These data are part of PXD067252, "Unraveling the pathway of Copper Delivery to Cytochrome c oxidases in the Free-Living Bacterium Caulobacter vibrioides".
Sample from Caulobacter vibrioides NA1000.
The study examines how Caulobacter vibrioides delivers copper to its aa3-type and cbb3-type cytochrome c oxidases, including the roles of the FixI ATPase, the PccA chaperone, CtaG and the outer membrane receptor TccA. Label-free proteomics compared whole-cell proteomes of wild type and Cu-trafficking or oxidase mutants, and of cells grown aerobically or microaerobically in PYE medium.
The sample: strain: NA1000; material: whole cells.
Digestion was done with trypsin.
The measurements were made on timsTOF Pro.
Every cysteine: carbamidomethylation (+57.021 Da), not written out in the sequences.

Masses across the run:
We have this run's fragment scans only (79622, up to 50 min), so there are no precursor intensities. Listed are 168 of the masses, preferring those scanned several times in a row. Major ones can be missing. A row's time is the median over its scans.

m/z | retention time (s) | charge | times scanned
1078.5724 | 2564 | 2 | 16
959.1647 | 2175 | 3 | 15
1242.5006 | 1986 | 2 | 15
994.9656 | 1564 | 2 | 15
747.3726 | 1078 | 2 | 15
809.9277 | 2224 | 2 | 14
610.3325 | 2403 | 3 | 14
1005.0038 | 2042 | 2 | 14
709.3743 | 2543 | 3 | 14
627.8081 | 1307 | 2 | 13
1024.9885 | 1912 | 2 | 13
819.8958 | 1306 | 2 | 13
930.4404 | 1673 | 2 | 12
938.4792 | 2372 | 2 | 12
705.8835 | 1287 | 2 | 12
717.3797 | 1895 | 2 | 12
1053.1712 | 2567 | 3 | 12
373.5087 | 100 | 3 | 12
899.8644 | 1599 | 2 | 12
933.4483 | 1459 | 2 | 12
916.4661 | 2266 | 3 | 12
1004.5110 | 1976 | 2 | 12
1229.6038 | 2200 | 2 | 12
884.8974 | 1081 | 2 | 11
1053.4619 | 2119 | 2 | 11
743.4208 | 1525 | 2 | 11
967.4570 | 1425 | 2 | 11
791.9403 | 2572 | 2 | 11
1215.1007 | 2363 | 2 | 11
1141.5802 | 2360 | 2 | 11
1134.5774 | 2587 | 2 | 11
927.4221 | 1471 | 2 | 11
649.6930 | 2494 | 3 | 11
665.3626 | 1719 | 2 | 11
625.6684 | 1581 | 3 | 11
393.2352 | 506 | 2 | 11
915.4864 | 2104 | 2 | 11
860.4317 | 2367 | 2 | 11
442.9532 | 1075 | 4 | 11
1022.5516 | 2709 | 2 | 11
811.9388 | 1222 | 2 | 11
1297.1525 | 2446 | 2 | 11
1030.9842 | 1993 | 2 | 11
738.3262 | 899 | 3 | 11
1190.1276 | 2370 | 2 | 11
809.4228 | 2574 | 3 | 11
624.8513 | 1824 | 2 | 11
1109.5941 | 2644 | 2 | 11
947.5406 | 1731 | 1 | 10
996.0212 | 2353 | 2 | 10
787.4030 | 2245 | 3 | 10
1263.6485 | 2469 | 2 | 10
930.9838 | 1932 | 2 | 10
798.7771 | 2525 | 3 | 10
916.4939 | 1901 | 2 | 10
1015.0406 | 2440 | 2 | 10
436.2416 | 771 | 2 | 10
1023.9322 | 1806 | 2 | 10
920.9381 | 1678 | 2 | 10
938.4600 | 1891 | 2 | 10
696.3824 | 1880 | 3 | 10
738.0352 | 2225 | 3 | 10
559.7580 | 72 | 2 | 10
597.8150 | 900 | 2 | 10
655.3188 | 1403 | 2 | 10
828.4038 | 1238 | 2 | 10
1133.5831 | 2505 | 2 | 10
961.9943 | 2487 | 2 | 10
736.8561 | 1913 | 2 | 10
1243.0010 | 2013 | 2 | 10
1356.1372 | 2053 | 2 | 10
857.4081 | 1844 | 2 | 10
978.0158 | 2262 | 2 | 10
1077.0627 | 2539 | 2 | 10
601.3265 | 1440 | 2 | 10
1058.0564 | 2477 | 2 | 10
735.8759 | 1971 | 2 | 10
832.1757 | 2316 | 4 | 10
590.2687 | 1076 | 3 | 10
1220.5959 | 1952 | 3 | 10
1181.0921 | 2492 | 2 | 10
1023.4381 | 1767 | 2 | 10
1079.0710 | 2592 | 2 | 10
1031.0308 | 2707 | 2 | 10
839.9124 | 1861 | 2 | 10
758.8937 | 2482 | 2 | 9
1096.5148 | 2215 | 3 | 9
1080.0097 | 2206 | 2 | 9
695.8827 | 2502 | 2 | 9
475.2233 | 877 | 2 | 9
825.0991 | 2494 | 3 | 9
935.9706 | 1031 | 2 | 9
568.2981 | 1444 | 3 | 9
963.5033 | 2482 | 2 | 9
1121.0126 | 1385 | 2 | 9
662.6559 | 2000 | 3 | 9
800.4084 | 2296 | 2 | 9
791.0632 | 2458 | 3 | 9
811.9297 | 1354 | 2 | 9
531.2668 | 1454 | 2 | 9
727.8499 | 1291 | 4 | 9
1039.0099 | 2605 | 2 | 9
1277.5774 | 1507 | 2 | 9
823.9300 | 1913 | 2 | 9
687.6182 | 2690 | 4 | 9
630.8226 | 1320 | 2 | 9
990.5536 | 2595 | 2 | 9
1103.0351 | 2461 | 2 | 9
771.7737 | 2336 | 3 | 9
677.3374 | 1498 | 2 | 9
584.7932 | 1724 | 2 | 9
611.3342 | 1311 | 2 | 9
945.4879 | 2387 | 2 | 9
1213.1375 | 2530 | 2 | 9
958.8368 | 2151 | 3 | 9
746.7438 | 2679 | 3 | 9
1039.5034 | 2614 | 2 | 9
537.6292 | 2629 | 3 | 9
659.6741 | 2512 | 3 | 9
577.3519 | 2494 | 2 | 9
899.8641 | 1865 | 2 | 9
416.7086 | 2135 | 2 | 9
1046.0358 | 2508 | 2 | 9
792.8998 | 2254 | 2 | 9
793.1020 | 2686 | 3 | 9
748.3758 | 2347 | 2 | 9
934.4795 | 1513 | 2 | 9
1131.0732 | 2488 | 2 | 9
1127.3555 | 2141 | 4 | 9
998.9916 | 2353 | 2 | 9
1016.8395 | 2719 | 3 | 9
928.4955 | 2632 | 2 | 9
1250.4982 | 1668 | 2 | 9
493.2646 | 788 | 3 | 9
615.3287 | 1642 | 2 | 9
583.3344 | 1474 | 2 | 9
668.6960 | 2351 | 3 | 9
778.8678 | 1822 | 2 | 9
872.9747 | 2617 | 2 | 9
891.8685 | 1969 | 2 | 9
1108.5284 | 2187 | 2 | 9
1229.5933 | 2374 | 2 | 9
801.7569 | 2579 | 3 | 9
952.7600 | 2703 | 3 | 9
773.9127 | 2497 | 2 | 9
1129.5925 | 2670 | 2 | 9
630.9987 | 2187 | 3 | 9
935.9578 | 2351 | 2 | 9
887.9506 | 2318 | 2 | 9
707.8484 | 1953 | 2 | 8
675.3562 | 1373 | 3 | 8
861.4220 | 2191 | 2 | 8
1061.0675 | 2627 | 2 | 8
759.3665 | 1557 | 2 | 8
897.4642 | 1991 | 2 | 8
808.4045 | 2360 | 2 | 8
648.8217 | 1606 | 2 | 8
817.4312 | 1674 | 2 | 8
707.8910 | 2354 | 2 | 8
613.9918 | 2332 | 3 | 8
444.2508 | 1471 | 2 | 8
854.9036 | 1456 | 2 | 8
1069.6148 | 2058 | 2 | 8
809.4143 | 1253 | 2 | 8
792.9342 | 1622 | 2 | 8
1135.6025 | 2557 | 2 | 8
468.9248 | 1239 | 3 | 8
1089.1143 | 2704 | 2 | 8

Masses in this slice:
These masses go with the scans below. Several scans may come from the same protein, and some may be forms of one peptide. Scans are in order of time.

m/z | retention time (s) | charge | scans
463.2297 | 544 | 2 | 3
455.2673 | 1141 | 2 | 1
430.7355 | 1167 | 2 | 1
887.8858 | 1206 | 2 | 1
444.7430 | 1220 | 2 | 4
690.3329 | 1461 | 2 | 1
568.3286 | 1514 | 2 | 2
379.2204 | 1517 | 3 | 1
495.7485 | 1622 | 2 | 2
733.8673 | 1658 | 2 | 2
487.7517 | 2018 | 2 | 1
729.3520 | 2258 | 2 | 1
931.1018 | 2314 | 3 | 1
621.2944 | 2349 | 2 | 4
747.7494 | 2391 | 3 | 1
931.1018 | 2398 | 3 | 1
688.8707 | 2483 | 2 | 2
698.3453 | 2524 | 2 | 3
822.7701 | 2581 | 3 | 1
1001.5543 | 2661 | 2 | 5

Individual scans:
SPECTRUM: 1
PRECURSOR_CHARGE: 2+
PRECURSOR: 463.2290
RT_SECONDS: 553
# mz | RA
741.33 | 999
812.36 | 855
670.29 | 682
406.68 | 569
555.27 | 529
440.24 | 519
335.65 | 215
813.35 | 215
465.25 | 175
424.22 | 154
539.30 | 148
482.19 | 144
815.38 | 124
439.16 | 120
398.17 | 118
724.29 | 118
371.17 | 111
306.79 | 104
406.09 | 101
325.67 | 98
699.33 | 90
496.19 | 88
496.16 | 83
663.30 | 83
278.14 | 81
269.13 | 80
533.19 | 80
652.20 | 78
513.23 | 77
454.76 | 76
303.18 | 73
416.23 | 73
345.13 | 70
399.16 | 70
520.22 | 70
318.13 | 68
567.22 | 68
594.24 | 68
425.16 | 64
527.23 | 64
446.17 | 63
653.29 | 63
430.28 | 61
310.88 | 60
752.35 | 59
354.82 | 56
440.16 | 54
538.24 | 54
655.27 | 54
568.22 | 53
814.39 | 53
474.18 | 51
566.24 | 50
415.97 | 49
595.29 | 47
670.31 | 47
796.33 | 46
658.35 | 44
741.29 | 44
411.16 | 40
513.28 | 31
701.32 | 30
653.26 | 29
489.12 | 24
Rank 1: IAADDHQR, secure, 99%
Source protein: UDP-N-acetylglucosamine--N-acetylmuramyl-(pentapeptide) pyrophosphoryl-undecaprenol N-acetylglucosamine transferase (murG, B8H091)
Fragment ions: 741.33 (y6); 812.36 (y7); 670.29 (y5); 406.68 (y7^2); 555.27 (y4); 440.24 (y3); 335.65 (y5^2); 398.17 (y7-NH3^2); 724.29 (y6-NH3); 371.17 (y6^2); 278.14 (y4^2); 269.13 (y4-H2O^2); 303.18 (y2); 538.24 (y4-NH3); 653.26 (y5-NH3)

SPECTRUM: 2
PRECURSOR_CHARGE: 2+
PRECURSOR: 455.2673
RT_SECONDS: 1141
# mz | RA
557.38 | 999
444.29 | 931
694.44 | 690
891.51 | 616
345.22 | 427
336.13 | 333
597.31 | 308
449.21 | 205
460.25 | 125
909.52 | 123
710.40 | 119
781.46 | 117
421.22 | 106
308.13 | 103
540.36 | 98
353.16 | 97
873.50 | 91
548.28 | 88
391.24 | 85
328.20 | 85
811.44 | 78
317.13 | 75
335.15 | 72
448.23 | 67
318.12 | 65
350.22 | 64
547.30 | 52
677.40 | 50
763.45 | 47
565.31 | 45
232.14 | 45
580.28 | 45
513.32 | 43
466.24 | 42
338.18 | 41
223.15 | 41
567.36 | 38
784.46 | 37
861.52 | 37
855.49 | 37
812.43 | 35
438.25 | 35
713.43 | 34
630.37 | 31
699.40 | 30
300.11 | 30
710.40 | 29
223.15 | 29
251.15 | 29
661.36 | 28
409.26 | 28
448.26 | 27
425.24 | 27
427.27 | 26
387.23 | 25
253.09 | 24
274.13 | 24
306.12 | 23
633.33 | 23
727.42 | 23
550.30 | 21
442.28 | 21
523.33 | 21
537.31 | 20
Rank 1: QSHLVIGR, secure, 99%
Source protein: UDP-N-acetylglucosamine--N-acetylmuramyl-(pentapeptide) pyrophosphoryl-undecaprenol N-acetylglucosamine transferase (murG, B8H091)
Fragment ions: 557.38 (y5); 444.29 (y4); 694.44 (y6); 345.22 (y3); 336.13 (b3-NH3); 449.21 (b4-NH3); 909.52 (parent); 781.46 (y7); 540.36 (y5-NH3); 353.16 (b3); 548.28 (b5-NH3); 391.24 (y7^2); 328.20 (y3-NH3); 335.15 (b3-H2O); 448.23 (b4-H2O); 350.22 (internal-HLV); 547.30 (b5-H2O); 677.40 (y6-NH3); 763.45 (y7-H2O); 565.31 (b5); 232.14 (y2); 466.24 (b4); 338.18 (internal-SHL); 438.25 (a4); 661.36 (b6-NH3); 427.27 (y4-NH3); 537.31 (a5)
Probable second peptide in the scan: VTIHDVAR [z=2] - 460.25 (y4); 597.31 (y5); 710.40 (y6); 811.44 (y7)

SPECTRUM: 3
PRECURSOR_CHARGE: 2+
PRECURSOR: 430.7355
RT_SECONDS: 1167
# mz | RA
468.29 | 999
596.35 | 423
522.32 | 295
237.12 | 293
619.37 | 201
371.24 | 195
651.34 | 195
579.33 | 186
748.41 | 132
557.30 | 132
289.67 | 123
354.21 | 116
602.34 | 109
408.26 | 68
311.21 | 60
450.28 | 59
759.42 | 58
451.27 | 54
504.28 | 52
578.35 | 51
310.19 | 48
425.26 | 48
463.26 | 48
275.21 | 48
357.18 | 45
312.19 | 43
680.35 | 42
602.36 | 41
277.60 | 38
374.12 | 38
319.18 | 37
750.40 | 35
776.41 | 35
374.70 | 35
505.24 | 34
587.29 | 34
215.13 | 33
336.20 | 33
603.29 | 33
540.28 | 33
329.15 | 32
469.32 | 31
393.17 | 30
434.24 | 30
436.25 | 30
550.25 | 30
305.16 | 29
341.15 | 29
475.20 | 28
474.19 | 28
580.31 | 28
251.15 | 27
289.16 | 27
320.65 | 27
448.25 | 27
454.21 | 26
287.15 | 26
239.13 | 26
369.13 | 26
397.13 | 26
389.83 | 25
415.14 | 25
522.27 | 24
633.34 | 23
Rank 1: TYQPPVR, secure, 99%
Source protein: 3-methylmercaptopropionyl-CoA dehydrogenase (CCNA_00078, A0A0H3C3Q3)
Fragment ions: 468.29 (y4); 596.35 (y5); 237.12 (a2); 371.24 (y3); 579.33 (y5-NH3); 354.21 (y3-NH3); 450.28 (y4-H2O); 759.42 (y6); 451.27 (y4-NH3); 587.29 (b5); 393.17 (b3)

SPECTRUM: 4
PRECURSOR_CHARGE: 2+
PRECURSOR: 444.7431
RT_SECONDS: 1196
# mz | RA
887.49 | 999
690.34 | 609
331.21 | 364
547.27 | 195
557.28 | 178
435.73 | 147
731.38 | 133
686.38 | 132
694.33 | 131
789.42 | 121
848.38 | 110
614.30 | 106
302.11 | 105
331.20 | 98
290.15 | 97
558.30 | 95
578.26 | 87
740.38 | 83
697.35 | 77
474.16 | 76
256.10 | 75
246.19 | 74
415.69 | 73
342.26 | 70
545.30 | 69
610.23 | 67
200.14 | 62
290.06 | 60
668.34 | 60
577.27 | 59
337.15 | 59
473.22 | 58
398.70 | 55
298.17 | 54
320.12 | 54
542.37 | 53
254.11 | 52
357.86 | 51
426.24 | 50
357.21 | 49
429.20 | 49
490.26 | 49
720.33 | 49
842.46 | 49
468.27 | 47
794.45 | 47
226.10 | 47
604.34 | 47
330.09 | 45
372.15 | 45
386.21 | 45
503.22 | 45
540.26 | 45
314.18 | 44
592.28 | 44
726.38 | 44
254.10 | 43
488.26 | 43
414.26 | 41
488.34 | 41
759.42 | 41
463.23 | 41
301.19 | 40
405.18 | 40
Rank 1: VVLATDDR, secure, 99%
Source protein: UDP-N-acetylglucosamine--N-acetylmuramyl-(pentapeptide) pyrophosphoryl-undecaprenol N-acetylglucosamine transferase (murG, B8H091)
Fragment ions: 690.34 (y6); 435.73 (parent-H2O^2); 789.42 (y7); 290.15 (y2); 577.27 (y5); 386.21 (y7-H2O^2); 405.18 (y3)

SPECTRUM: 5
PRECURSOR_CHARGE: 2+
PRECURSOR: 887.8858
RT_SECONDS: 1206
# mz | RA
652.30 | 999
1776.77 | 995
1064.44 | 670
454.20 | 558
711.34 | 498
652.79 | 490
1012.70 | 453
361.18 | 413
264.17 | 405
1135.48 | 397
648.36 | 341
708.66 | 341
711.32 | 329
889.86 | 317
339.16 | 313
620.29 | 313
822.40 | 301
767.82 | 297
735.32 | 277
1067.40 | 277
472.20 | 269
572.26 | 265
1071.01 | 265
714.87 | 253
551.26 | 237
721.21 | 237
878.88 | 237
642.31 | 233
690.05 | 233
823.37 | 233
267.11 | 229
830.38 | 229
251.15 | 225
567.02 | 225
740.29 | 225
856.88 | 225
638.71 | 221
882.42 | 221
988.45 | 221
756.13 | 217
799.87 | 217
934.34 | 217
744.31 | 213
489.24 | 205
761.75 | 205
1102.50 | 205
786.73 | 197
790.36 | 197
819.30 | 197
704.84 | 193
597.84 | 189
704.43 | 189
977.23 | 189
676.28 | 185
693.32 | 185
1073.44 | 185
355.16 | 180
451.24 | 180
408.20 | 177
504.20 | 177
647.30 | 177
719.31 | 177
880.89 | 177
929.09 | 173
Rank 1: ELGGDPAAM[Oxidation]GAANDQDAR, probable, 90%
Source protein: Enoyl-CoA hydratase/isomerase family (CCNA_01794, A0A0H3C7F5)
Fragment ions: 652.30 (y13^2); 1064.44 (y10); 454.20 (b5-H2O); 711.34 (b8); 361.18 (y3); 1135.48 (y11); 620.29 (y13-CH4SO^2); 472.20 (b5); 551.26 (b6-H2O); 878.88 (parent-H2O^2); 823.37 (y17^2); 489.24 (y4); 693.32 (b8-H2O); 355.16 (internal-DPAA)

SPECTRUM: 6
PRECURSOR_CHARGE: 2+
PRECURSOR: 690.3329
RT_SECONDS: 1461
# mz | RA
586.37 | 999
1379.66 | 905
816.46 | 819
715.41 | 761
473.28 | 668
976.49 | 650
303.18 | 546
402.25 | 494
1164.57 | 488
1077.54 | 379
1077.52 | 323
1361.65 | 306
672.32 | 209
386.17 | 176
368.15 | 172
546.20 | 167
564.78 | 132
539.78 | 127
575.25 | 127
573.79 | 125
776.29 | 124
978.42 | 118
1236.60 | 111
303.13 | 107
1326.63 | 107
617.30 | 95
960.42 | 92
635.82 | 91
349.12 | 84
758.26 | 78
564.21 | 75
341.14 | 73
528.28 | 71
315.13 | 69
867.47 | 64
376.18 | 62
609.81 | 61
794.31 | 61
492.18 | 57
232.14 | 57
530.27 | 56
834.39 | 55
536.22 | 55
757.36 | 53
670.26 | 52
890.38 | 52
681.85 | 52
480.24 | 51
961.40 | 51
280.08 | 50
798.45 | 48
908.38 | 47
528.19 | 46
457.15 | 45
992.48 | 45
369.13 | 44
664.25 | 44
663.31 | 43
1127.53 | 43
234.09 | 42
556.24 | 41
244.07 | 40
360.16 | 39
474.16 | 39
Rank 1: SGASTCTELAVAGR, secure, 99%
Source protein: UDP-N-acetylglucosamine--N-acetylmuramyl-(pentapeptide) pyrophosphoryl-undecaprenol N-acetylglucosamine transferase (murG, B8H091)
Fragment ions: 586.37 (y6); 1379.66 (parent); 816.46 (y8); 715.41 (y7); 473.28 (y5); 976.49 (y9); 303.18 (y3); 402.25 (y4); 1164.57 (y11); 1077.54 (y10); 386.17 (b5-H2O); 546.20 (b6-H2O); 573.79 (y11-H2O^2); 776.29 (b8-H2O); 978.42 (b10); 303.13 (b4); 349.12 (internal-STC); 564.21 (b6); 794.31 (b8); 492.18 (internal-TCTE); 232.14 (y2); 530.27 (y10-H2O^2); 798.45 (y8-H2O)

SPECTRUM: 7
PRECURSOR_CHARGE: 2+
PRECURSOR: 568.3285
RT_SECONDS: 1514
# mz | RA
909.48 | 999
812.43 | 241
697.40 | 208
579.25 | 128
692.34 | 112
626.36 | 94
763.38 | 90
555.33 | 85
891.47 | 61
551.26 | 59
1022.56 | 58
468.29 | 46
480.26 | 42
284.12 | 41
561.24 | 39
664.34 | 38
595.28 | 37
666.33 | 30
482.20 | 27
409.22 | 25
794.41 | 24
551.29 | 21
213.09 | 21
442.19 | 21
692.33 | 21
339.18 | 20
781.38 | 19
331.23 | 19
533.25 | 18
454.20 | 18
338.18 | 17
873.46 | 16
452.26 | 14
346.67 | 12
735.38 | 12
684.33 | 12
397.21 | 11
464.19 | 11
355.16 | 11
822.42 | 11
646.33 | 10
Rank 1: ILPDAASHLAK, secure, 99%
Source protein: 3-methylmercaptopropionyl-CoA dehydrogenase (CCNA_00078, A0A0H3C3Q3)
Fragment ions: 909.48 (y9); 812.43 (y8); 697.40 (y7); 579.25 (internal-PDAASH); 626.36 (y6); 555.33 (y5); 891.47 (y9-H2O); 1022.56 (y10); 468.29 (y4); 284.12 (internal-PDA); 409.22 (internal-ASHL); 794.41 (y8-H2O); 213.09 (internal-PD); 442.19 (internal-PDAAS); 331.23 (y3); 397.21 (internal-LPDA); 355.16 (internal-PDAA)

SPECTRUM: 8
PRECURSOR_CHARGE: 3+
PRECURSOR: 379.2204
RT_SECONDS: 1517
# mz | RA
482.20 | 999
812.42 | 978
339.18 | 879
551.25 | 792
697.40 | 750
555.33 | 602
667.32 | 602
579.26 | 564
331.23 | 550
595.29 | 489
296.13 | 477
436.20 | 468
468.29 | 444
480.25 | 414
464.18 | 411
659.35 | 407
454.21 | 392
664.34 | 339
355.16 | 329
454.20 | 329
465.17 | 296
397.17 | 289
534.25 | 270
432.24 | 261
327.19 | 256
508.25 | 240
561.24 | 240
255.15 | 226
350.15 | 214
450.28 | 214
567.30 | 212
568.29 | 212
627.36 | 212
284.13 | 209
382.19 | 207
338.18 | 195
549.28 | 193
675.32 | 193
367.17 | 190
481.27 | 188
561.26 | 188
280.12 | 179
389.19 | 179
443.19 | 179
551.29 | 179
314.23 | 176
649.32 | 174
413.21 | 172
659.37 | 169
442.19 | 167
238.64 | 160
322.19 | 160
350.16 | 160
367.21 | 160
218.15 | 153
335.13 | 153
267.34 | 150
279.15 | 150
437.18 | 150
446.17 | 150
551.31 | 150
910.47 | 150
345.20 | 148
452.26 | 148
The same neutral mass as scan 7, at another charge and at about the same time. The peaks in common include that scan's y3, y4, y5, y7 and y8.
Rank 1: ILPDAASHLAK, secure, 99%
Source protein: 3-methylmercaptopropionyl-CoA dehydrogenase (CCNA_00078, A0A0H3C3Q3)
Fragment ions: 812.42 (y8); 697.40 (y7); 555.33 (y5); 331.23 (y3); 468.29 (y4); 450.28 (y4-H2O); 218.15 (y2)

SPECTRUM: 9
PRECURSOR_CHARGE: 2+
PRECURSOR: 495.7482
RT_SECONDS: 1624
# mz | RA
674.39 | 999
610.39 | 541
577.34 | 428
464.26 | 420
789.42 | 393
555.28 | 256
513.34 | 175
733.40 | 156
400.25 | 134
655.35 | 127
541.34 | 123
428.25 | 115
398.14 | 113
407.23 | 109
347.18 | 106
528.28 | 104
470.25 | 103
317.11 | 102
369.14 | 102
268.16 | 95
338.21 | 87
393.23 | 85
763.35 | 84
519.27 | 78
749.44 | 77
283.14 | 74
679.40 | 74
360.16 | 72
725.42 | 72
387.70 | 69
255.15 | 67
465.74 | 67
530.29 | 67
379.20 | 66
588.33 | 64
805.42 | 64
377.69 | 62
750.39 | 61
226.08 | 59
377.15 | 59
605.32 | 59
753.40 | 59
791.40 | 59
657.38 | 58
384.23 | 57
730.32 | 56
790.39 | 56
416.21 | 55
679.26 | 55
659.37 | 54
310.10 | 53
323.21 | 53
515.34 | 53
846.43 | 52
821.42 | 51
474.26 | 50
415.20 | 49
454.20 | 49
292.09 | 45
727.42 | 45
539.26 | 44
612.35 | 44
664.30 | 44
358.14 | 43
Rank 1: SNDPLGM[Oxidation]IK, secure, 99%
Source protein: UDP-N-acetylglucosamine--N-acetylmuramyl-(pentapeptide) pyrophosphoryl-undecaprenol N-acetylglucosamine transferase (murG, B8H091)
Fragment ions: 674.39 (y6); 610.39 (y6-CH4SO); 577.34 (y5); 464.26 (y4); 789.42 (y7); 513.34 (y5-CH4SO); 400.25 (y4-CH4SO); 407.23 (y3); 528.28 (internal-PLGM[Oxidation]I); 317.11 (b3); 725.42 (y7-CH4SO); 415.20 (internal-PLGM[Oxidation])

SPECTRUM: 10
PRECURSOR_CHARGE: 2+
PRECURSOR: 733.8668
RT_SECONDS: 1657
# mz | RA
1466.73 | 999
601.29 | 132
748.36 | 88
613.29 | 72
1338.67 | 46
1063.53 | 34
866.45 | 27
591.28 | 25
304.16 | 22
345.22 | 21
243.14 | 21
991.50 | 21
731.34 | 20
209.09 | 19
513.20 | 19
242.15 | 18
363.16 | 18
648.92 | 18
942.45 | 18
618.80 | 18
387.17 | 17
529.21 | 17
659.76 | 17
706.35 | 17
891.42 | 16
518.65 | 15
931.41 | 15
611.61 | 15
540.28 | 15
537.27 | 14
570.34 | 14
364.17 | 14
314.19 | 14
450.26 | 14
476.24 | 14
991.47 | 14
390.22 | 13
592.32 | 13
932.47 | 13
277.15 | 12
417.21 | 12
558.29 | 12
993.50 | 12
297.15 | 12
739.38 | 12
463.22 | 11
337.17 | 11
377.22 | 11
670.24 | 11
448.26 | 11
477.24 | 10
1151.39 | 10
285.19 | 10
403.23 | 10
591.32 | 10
Rank 1: GALYADKFPAEER, secure, 99%
Source protein: UDP-N-acetylglucosamine--N-acetylmuramyl-(pentapeptide) pyrophosphoryl-undecaprenol N-acetylglucosamine transferase (murG, B8H091)
Fragment ions: 1466.73 (parent); 601.29 (y5); 748.36 (y6); 613.29 (y10^2); 1338.67 (y11); 866.45 (b8); 591.28 (b6); 304.16 (y2); 731.34 (y6-NH3); 242.15 (b3); 476.24 (b5); 991.47 (y8); 463.22 (internal-LYAD)

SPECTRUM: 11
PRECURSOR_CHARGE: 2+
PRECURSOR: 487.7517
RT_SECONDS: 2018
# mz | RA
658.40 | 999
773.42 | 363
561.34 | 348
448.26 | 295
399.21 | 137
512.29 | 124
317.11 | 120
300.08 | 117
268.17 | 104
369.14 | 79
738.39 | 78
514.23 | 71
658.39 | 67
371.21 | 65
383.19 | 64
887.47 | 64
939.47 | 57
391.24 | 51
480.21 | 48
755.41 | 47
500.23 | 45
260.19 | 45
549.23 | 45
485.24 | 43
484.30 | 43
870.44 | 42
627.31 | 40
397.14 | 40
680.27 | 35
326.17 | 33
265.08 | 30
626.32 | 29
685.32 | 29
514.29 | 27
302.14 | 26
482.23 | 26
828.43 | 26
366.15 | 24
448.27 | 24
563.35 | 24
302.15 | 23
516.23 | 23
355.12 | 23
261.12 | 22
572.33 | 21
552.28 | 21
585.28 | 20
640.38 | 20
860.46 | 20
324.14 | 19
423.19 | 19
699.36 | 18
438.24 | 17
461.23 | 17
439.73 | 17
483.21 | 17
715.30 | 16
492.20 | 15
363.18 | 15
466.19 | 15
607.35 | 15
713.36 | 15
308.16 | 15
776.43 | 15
Relative to scan 9, this peptide measures about 15.99 Da lighter. The peaks in common include scan 9's b3. Moved by the same mass: scan 9's y3 to 391.24, y4 to 448.26, y5 to 561.34, y6 to 658.40, y7 to 773.42.
Rank 1: SNDPLGMIK, secure, 99%
Source protein: UDP-N-acetylglucosamine--N-acetylmuramyl-(pentapeptide) pyrophosphoryl-undecaprenol N-acetylglucosamine transferase (murG, B8H091)
Fragment ions: 658.40 (y6); 773.42 (y7); 561.34 (y5); 448.26 (y4); 399.21 (internal-PLGM); 512.29 (internal-PLGMI); 317.11 (b3); 300.08 (b3-NH3); 268.17 (internal-PLG); 383.19 (internal-DPLG); 887.47 (y8); 391.24 (y3); 755.41 (y7-H2O); 260.19 (y2); 870.44 (y8-NH3); 397.14 (b4-NH3); 326.17 (internal-DPL); 302.15 (internal-LGM); 715.30 (b7)

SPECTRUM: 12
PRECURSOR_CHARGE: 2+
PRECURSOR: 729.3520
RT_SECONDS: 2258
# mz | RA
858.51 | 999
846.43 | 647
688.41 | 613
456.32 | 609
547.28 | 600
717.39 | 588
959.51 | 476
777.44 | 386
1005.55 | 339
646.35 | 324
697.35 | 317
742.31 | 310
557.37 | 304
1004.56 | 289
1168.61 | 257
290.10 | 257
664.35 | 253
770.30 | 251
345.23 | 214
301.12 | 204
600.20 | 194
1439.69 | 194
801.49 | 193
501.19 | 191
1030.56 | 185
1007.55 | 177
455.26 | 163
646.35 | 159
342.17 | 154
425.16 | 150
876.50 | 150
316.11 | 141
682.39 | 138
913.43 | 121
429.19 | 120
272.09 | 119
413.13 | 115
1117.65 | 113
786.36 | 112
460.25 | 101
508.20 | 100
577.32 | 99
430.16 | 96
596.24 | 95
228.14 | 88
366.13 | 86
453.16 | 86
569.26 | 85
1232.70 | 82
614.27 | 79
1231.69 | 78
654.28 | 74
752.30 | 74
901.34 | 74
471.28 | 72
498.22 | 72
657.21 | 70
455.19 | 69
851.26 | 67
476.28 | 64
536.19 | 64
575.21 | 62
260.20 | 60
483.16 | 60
Rank 1: SSDYM[Oxidation]GLMTPVLK, secure, 99%
Source protein: 3-methylmercaptopropionyl-CoA dehydrogenase (CCNA_00078, A0A0H3C3Q3)
Fragment ions: 858.51 (y8); 688.41 (y6); 456.32 (y4); 1005.55 (y9); 697.35 (parent-CH4SO^2); 742.31 (a7); 557.37 (y5); 1168.61 (y10); 290.10 (b3); 770.30 (b7); 600.20 (b5); 801.49 (y7); 425.16 (a4); 272.09 (b3-H2O); 366.13 (internal-SDY); 453.16 (b4); 752.30 (b7-H2O); 901.34 (b8); 657.21 (b6); 260.20 (y2); 483.16 (internal-DYM[Oxidation]G)
Probable second peptide in the scan: NINIQVISTSEIK [z=2] - 228.14 (b2); 342.17 (b3); 455.26 (b4); 476.28 (y4); 577.32 (y5); 664.35 (y6); 682.39 (b6); 777.44 (y7); 876.50 (y8); 1004.56 (y9); 1117.65 (y10); 1231.69 (y11)

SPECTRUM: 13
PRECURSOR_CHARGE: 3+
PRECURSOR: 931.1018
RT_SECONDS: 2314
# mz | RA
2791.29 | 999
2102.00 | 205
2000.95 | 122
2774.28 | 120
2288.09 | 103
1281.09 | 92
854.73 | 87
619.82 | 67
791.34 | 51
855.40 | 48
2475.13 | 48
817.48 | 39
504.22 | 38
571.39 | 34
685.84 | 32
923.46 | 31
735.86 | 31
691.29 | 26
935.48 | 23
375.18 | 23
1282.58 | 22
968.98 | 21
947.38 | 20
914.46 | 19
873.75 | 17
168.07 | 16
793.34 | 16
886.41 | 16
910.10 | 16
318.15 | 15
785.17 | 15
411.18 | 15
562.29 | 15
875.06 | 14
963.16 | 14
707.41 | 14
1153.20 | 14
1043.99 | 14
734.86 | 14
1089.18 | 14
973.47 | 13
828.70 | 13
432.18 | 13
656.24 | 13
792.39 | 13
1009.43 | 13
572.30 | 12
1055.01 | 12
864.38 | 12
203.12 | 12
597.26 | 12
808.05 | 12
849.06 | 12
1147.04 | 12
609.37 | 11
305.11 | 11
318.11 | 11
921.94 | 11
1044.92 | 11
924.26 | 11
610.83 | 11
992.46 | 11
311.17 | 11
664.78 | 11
Rank 1: MVSGEWTGTM[Oxidation]NLTEPHCGTDLGLLR, probable, 90%
Source protein: 3-methylmercaptopropionyl-CoA dehydrogenase (CCNA_00078, A0A0H3C3Q3)
Fragment ions: 2791.29 (parent); 2102.00 (y19); 2000.95 (y18); 2288.09 (y20); 1281.09 (y23^2); 619.82 (y11^2); 791.34 (b7); 504.22 (b5); 571.39 (y5); 375.18 (b4); 318.15 (b3); 562.29 (y10-H2O^2); 734.86 (y13^2); 203.12 (a2); 921.94 (y16^2); 1044.92 (b19-NH3^2); 992.46 (y18-NH3^2)

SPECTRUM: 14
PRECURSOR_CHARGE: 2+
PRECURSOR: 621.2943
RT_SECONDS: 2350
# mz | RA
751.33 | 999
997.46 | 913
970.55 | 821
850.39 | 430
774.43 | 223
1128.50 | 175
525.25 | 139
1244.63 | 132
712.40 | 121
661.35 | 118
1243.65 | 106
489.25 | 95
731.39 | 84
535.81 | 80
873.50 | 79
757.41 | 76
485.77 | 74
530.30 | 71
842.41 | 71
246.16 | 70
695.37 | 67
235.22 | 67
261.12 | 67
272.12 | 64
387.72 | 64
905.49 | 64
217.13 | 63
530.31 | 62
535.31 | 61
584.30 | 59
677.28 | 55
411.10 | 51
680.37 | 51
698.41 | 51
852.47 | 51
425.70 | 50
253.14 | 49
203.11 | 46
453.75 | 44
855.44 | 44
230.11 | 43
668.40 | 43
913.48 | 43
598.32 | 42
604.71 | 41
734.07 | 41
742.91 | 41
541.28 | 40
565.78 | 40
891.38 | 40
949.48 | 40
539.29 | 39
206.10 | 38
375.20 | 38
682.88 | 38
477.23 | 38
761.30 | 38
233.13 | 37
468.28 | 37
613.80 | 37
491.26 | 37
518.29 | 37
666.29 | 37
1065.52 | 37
Rank 1: IMFVMMNEAR, secure, 99%
Source protein: 3-methylmercaptopropionyl-CoA dehydrogenase (CCNA_00078, A0A0H3C3Q3)
Fragment ions: 751.33 (y6); 997.46 (y8); 850.39 (y7); 1128.50 (y9); 489.25 (y4); 246.16 (y2); 217.13 (a2); 425.70 (y7^2); 375.20 (y3); 491.26 (b4)
Probable second peptide in the scan: ATVPVLMLNAGR [z=2] - 468.28 (b5); 661.35 (y6); 712.40 (b7); 774.43 (y7); 873.50 (y8); 970.55 (y9)

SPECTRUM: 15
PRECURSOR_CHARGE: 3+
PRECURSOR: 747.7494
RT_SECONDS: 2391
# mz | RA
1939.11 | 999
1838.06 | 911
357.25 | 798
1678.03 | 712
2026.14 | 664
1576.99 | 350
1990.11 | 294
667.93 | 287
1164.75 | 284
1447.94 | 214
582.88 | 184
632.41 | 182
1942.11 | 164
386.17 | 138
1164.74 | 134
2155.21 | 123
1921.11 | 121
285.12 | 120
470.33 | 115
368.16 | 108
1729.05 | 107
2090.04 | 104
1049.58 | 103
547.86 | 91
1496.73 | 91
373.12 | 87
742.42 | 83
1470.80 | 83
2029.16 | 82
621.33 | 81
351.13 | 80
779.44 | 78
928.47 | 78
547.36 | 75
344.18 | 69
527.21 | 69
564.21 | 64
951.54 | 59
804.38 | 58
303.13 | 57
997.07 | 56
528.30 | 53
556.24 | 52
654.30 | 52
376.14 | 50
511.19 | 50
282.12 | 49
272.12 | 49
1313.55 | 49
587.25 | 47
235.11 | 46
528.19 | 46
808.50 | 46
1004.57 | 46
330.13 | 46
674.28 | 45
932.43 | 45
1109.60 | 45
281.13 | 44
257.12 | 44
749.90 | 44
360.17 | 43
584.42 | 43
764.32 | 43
Against scan 6, the neutral mass is about 861.58 Da heavier. Recurring here: that scan's b4 and b6. Shifted by that mass: scan 6's y3 to 1164.75 (y11 here), y6 to 1447.94 (y14 here), y7 to 1576.99 (y15 here), y8 to 1678.03 (y16 here), y9 to 1838.06 (y17 here).
Rank 1: SGASTCTELAVAGRPSILIPLK, secure, 99%
Source protein: UDP-N-acetylglucosamine--N-acetylmuramyl-(pentapeptide) pyrophosphoryl-undecaprenol N-acetylglucosamine transferase (murG, B8H091)
Fragment ions: 1939.11 (y18); 1838.06 (y17); 357.25 (y3); 1678.03 (y16); 2026.14 (y19); 1576.99 (y15); 667.93 (y13^2); 1164.75 (y11); 1447.94 (y14); 582.88 (y11^2); 632.41 (y12^2); 386.17 (b5-H2O); 1921.11 (y18-H2O); 285.12 (b4-H2O); 470.33 (y4); 547.86 (y10^2 isotope); 547.36 (y10^2); 344.18 (internal-TEL); 564.21 (b6); 303.13 (b4); 1004.57 (y19-H2O^2)

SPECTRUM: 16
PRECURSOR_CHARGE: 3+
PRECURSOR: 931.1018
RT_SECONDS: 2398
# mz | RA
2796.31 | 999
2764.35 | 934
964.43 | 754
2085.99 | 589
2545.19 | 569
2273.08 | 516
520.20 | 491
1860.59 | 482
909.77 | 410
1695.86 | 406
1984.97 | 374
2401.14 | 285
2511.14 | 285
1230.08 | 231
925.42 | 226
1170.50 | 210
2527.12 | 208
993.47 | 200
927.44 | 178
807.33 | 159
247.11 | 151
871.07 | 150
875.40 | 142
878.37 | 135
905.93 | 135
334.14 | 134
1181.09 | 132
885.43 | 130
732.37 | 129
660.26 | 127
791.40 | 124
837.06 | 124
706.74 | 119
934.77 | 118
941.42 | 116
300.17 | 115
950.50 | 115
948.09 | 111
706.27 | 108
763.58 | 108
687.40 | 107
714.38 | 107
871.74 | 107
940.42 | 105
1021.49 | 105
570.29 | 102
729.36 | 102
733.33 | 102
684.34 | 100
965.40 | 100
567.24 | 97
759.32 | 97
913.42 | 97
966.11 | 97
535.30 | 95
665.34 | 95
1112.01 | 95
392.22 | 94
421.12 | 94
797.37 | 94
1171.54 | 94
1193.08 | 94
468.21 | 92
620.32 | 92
Rank 1: M[Oxidation]VSGEWTGTMNLTEPHCGTDLGLLR, probable, 90%
Source protein: 3-methylmercaptopropionyl-CoA dehydrogenase (CCNA_00078, A0A0H3C3Q3)
Fragment ions: 2085.99 (y19); 2545.19 (y23); 520.20 (b5); 909.77 (parent-CH4SO^3); 1695.86 (y15); 1984.97 (y18); 2401.14 (y21); 925.42 (parent-NH3^3); 807.33 (b7); 247.11 (b2); 334.14 (b3); 791.40 (y14^2); 684.34 (y12^2); 965.40 (b9)

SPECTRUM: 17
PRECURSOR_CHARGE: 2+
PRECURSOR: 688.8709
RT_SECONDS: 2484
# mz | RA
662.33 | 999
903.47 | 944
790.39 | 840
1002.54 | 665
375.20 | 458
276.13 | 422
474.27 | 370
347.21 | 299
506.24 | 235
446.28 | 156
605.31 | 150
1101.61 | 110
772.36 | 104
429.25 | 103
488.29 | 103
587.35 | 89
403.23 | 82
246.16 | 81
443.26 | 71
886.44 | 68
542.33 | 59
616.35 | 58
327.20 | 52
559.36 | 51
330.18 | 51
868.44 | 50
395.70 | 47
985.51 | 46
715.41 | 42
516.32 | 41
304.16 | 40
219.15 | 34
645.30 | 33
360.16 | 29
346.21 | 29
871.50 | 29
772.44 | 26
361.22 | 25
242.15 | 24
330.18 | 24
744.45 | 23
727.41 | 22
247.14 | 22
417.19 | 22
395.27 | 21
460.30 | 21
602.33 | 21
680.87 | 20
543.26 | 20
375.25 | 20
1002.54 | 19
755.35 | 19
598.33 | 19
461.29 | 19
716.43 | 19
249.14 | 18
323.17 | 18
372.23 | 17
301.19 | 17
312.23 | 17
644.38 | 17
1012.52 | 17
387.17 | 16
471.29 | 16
Rank 1: AGFVVLQGVMEAR, secure, 99%
Source protein: UDP-N-acetylglucosamine--N-acetylmuramyl-(pentapeptide) pyrophosphoryl-undecaprenol N-acetylglucosamine transferase (murG, B8H091)
Fragment ions: 662.33 (y6); 903.47 (y8); 790.39 (y7); 1002.54 (y9); 375.20 (b4); 276.13 (b3); 474.27 (b5); 347.21 (a4); 506.24 (y4); 446.28 (a5); 605.31 (y5); 1101.61 (y10); 587.35 (b6); 403.23 (internal-GFVV); 246.16 (y2); 886.44 (y8-NH3); 559.36 (a6); 395.70 (y7^2); 715.41 (b7); 304.16 (internal-GFV); 645.30 (y6-NH3); 360.16 (internal-VME); 346.21 (internal-FVV); 871.50 (b9); 242.15 (internal-LQ); 1002.54 (b10); 312.23 (internal-VVL)

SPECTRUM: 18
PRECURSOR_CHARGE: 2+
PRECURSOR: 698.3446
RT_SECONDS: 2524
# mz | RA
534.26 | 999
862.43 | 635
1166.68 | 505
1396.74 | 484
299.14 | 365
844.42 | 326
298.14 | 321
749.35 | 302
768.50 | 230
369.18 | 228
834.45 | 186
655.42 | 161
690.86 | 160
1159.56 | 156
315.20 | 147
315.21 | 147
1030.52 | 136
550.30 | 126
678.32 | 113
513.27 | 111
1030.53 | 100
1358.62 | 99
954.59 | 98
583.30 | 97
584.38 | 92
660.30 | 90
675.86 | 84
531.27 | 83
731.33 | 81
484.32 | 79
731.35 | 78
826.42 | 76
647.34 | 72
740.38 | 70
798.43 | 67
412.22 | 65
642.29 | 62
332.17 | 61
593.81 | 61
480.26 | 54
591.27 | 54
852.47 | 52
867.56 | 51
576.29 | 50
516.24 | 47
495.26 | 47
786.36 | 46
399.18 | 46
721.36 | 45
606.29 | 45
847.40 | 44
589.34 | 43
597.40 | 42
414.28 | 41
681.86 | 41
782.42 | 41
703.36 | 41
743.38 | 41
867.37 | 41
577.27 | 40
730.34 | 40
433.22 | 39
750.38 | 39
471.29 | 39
Rank 1: TGSATLM[Oxidation]ALPAEAF, probable, 90%
Source protein: 3-methylmercaptopropionyl-CoA dehydrogenase (CCNA_00078, A0A0H3C3Q3)
Fragment ions: 534.26 (y5); 862.43 (b9); 844.42 (b9-H2O); 298.14 (internal-PAE); 749.35 (b8); 369.18 (internal-PAEA); 1159.56 (b12); 678.32 (b7); 513.27 (b6-H2O); 1030.53 (b11); 660.30 (b7-H2O); 647.34 (y6); 798.43 (b9-CH4SO); 516.24 (y5-H2O); 721.36 (a8); 847.40 (y8-H2O)
Probable second peptide in the scan: DLPDSVLAIGVPAK [z=2] - 315.20 (y3); 471.29 (y5); 584.38 (y6); 655.42 (y7); 740.38 (b7); 768.50 (y8); 867.56 (y9); 954.59 (y10); 1166.68 (y12)

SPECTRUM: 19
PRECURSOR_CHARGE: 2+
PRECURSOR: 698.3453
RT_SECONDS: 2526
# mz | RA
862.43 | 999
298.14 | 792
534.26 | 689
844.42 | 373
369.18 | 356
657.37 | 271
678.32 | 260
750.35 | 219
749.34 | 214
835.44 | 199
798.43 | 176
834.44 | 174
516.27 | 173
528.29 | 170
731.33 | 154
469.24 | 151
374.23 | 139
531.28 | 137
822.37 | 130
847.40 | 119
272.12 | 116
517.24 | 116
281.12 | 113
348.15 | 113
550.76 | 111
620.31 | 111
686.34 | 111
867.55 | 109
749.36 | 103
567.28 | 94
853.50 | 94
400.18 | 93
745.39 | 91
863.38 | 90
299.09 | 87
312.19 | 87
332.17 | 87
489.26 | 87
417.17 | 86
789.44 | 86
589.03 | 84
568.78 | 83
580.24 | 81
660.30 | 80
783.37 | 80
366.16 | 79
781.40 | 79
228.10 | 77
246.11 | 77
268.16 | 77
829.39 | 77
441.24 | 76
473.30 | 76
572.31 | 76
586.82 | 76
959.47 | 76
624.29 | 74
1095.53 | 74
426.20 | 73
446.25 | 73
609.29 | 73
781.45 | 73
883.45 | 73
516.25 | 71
The same precursor as scan 18 and at about the same time. The peaks in common include scan 18's b7, b8, b9 and y5.
Rank 1: TGSATLM[Oxidation]ALPAEAF, secure, 99%
Source protein: 3-methylmercaptopropionyl-CoA dehydrogenase (CCNA_00078, A0A0H3C3Q3)
Fragment ions: 862.43 (b9); 298.14 (internal-PAE); 534.26 (y5); 844.42 (b9-H2O); 369.18 (internal-PAEA); 678.32 (b7); 749.34 (b8); 798.43 (b9-CH4SO); 731.33 (b8-H2O); 531.28 (b6); 847.40 (y8-H2O); 272.12 (internal-AEA); 348.15 (y3-H2O); 400.18 (b5-H2O); 660.30 (b7-H2O); 366.16 (y3); 228.10 (b3-H2O); 246.11 (b3); 959.47 (b10); 516.25 (y5-H2O)

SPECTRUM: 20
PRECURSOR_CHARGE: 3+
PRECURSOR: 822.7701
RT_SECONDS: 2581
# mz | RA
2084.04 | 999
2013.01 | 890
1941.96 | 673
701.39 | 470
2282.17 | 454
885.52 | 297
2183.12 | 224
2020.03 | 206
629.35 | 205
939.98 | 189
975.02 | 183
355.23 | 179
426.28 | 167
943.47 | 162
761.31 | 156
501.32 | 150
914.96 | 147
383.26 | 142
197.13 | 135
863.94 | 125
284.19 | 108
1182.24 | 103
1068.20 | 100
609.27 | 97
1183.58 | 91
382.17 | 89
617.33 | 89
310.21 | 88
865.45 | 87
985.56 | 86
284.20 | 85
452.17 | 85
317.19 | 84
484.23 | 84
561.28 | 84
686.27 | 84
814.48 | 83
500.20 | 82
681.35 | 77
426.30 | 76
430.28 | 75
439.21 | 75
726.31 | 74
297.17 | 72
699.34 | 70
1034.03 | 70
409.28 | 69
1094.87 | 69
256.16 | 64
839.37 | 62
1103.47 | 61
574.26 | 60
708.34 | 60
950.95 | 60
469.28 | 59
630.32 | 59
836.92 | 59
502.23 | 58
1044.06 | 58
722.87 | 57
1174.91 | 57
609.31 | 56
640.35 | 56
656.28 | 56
Rank 1: LAVVAAGGTGGHM[Oxidation]FPAQALAEALAAR, probable, 90%
Source protein: UDP-N-acetylglucosamine--N-acetylmuramyl-(pentapeptide) pyrophosphoryl-undecaprenol N-acetylglucosamine transferase (murG, B8H091)
Fragment ions: 2084.04 (y22); 2013.01 (y21); 1941.96 (y20); 701.39 (y7); 2282.17 (y24); 885.52 (y9); 2183.12 (y23); 2020.03 (b22-NH3); 501.32 (y5); 383.26 (b4); 863.94 (y17^2); 284.20 (b3); 317.19 (y3); 814.48 (y8); 430.28 (y4)

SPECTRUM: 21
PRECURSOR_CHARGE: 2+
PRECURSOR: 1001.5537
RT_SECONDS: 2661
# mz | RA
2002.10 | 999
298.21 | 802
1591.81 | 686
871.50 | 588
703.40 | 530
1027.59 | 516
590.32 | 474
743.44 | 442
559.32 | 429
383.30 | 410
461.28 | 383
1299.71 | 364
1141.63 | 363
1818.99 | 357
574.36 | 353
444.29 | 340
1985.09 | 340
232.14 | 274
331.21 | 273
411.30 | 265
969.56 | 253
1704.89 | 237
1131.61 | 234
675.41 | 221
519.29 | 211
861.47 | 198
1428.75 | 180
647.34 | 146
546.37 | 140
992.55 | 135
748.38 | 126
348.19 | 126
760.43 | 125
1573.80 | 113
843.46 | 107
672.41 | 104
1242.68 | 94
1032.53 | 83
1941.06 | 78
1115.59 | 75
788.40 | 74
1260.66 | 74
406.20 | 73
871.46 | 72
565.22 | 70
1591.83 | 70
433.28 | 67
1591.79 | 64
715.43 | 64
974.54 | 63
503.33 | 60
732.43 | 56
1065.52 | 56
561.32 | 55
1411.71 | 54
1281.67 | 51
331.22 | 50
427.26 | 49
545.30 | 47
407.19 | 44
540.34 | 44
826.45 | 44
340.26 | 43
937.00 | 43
Rank 1: IALIYEGTNGVQALDLVGR, secure, 99%
Source protein: 3-methylmercaptopropionyl-CoA dehydrogenase (CCNA_00078, A0A0H3C3Q3)
Fragment ions: 2002.10 (parent); 298.21 (b3); 1591.81 (y15); 871.50 (y8); 703.40 (b6); 1027.59 (y10); 743.44 (y7); 559.32 (y5); 461.28 (internal-ALIY); 1299.71 (y13); 1141.63 (y11); 574.36 (b5); 444.29 (y4); 232.14 (y2); 331.21 (y3); 411.30 (b4); 1704.89 (y16); 1131.61 (b11); 675.41 (a6); 861.47 (b8); 1428.75 (y14); 546.37 (a5); 992.55 (parent-H2O^2); 760.43 (b7); 1573.80 (y15-H2O); 843.46 (b8-H2O); 672.41 (y6); 1242.68 (y12); 1032.53 (b10); 406.20 (internal-IYE); 732.43 (a7); 1411.71 (y14-NH3); 1281.67 (y13-H2O)

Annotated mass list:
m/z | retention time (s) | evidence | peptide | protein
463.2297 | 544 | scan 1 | IAADDHQR | murG
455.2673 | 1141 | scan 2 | QSHLVIGR | murG
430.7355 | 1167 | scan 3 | TYQPPVR | 3-methylmercaptopropionyl-CoA dehydrogenase (A0A0H3C3Q3)
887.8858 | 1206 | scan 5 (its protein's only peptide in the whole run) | ELGGDPAAM[Oxidation]GAANDQDAR | Enoyl-CoA hydratase/isomerase family (A0A0H3C7F5) (rests on one peptide)
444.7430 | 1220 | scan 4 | VVLATDDR | murG
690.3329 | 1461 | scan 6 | SGASTCTELAVAGR | murG
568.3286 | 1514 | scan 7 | ILPDAASHLAK | 3-methylmercaptopropionyl-CoA dehydrogenase (A0A0H3C3Q3)
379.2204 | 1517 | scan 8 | ILPDAASHLAK | 3-methylmercaptopropionyl-CoA dehydrogenase (A0A0H3C3Q3)
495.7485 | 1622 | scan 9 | SNDPLGM[Oxidation]IK | murG
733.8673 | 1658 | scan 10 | GALYADKFPAEER | murG
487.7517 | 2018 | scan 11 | SNDPLGMIK | murG
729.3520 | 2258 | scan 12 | SSDYM[Oxidation]GLMTPVLK | 3-methylmercaptopropionyl-CoA dehydrogenase (A0A0H3C3Q3)
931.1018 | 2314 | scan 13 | MVSGEWTGTM[Oxidation]NLTEPHCGTDLGLLR | 3-methylmercaptopropionyl-CoA dehydrogenase (A0A0H3C3Q3)
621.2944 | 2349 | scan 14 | IMFVMMNEAR | 3-methylmercaptopropionyl-CoA dehydrogenase (A0A0H3C3Q3)
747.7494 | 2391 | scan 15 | SGASTCTELAVAGRPSILIPLK | murG
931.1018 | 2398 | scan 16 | M[Oxidation]VSGEWTGTMNLTEPHCGTDLGLLR | 3-methylmercaptopropionyl-CoA dehydrogenase (A0A0H3C3Q3)
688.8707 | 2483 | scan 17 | AGFVVLQGVMEAR | murG
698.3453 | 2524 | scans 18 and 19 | TGSATLM[Oxidation]ALPAEAF | 3-methylmercaptopropionyl-CoA dehydrogenase (A0A0H3C3Q3)
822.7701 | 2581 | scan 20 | LAVVAAGGTGGHM[Oxidation]FPAQALAEALAAR | murG
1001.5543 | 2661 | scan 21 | IALIYEGTNGVQALDLVGR | 3-methylmercaptopropionyl-CoA dehydrogenase (A0A0H3C3Q3)

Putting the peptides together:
- Scans 1, 2, 4, 6, 9, 10, 11, 15, 17 and 20: 9 peptides of UDP-N-acetylglucosamine--N-acetylmuramyl-(pentapeptide) pyrophosphoryl-undecaprenol N-acetylglucosamine transferase (murG, B8H091). These scans cover residues 4-29, 33-53, 63-84 and 257-294 of its 361 residues.
- Scans 3, 7, 8, 12, 13, 14, 16, 18, 19 and 21: 7 peptides of 3-methylmercaptopropionyl-CoA dehydrogenase (CCNA_00078, A0A0H3C3Q3). These scans cover residues 2-8, 154-178, 288-297, 387-399, 437-455, 571-581 and 584-597 of its 597 residues.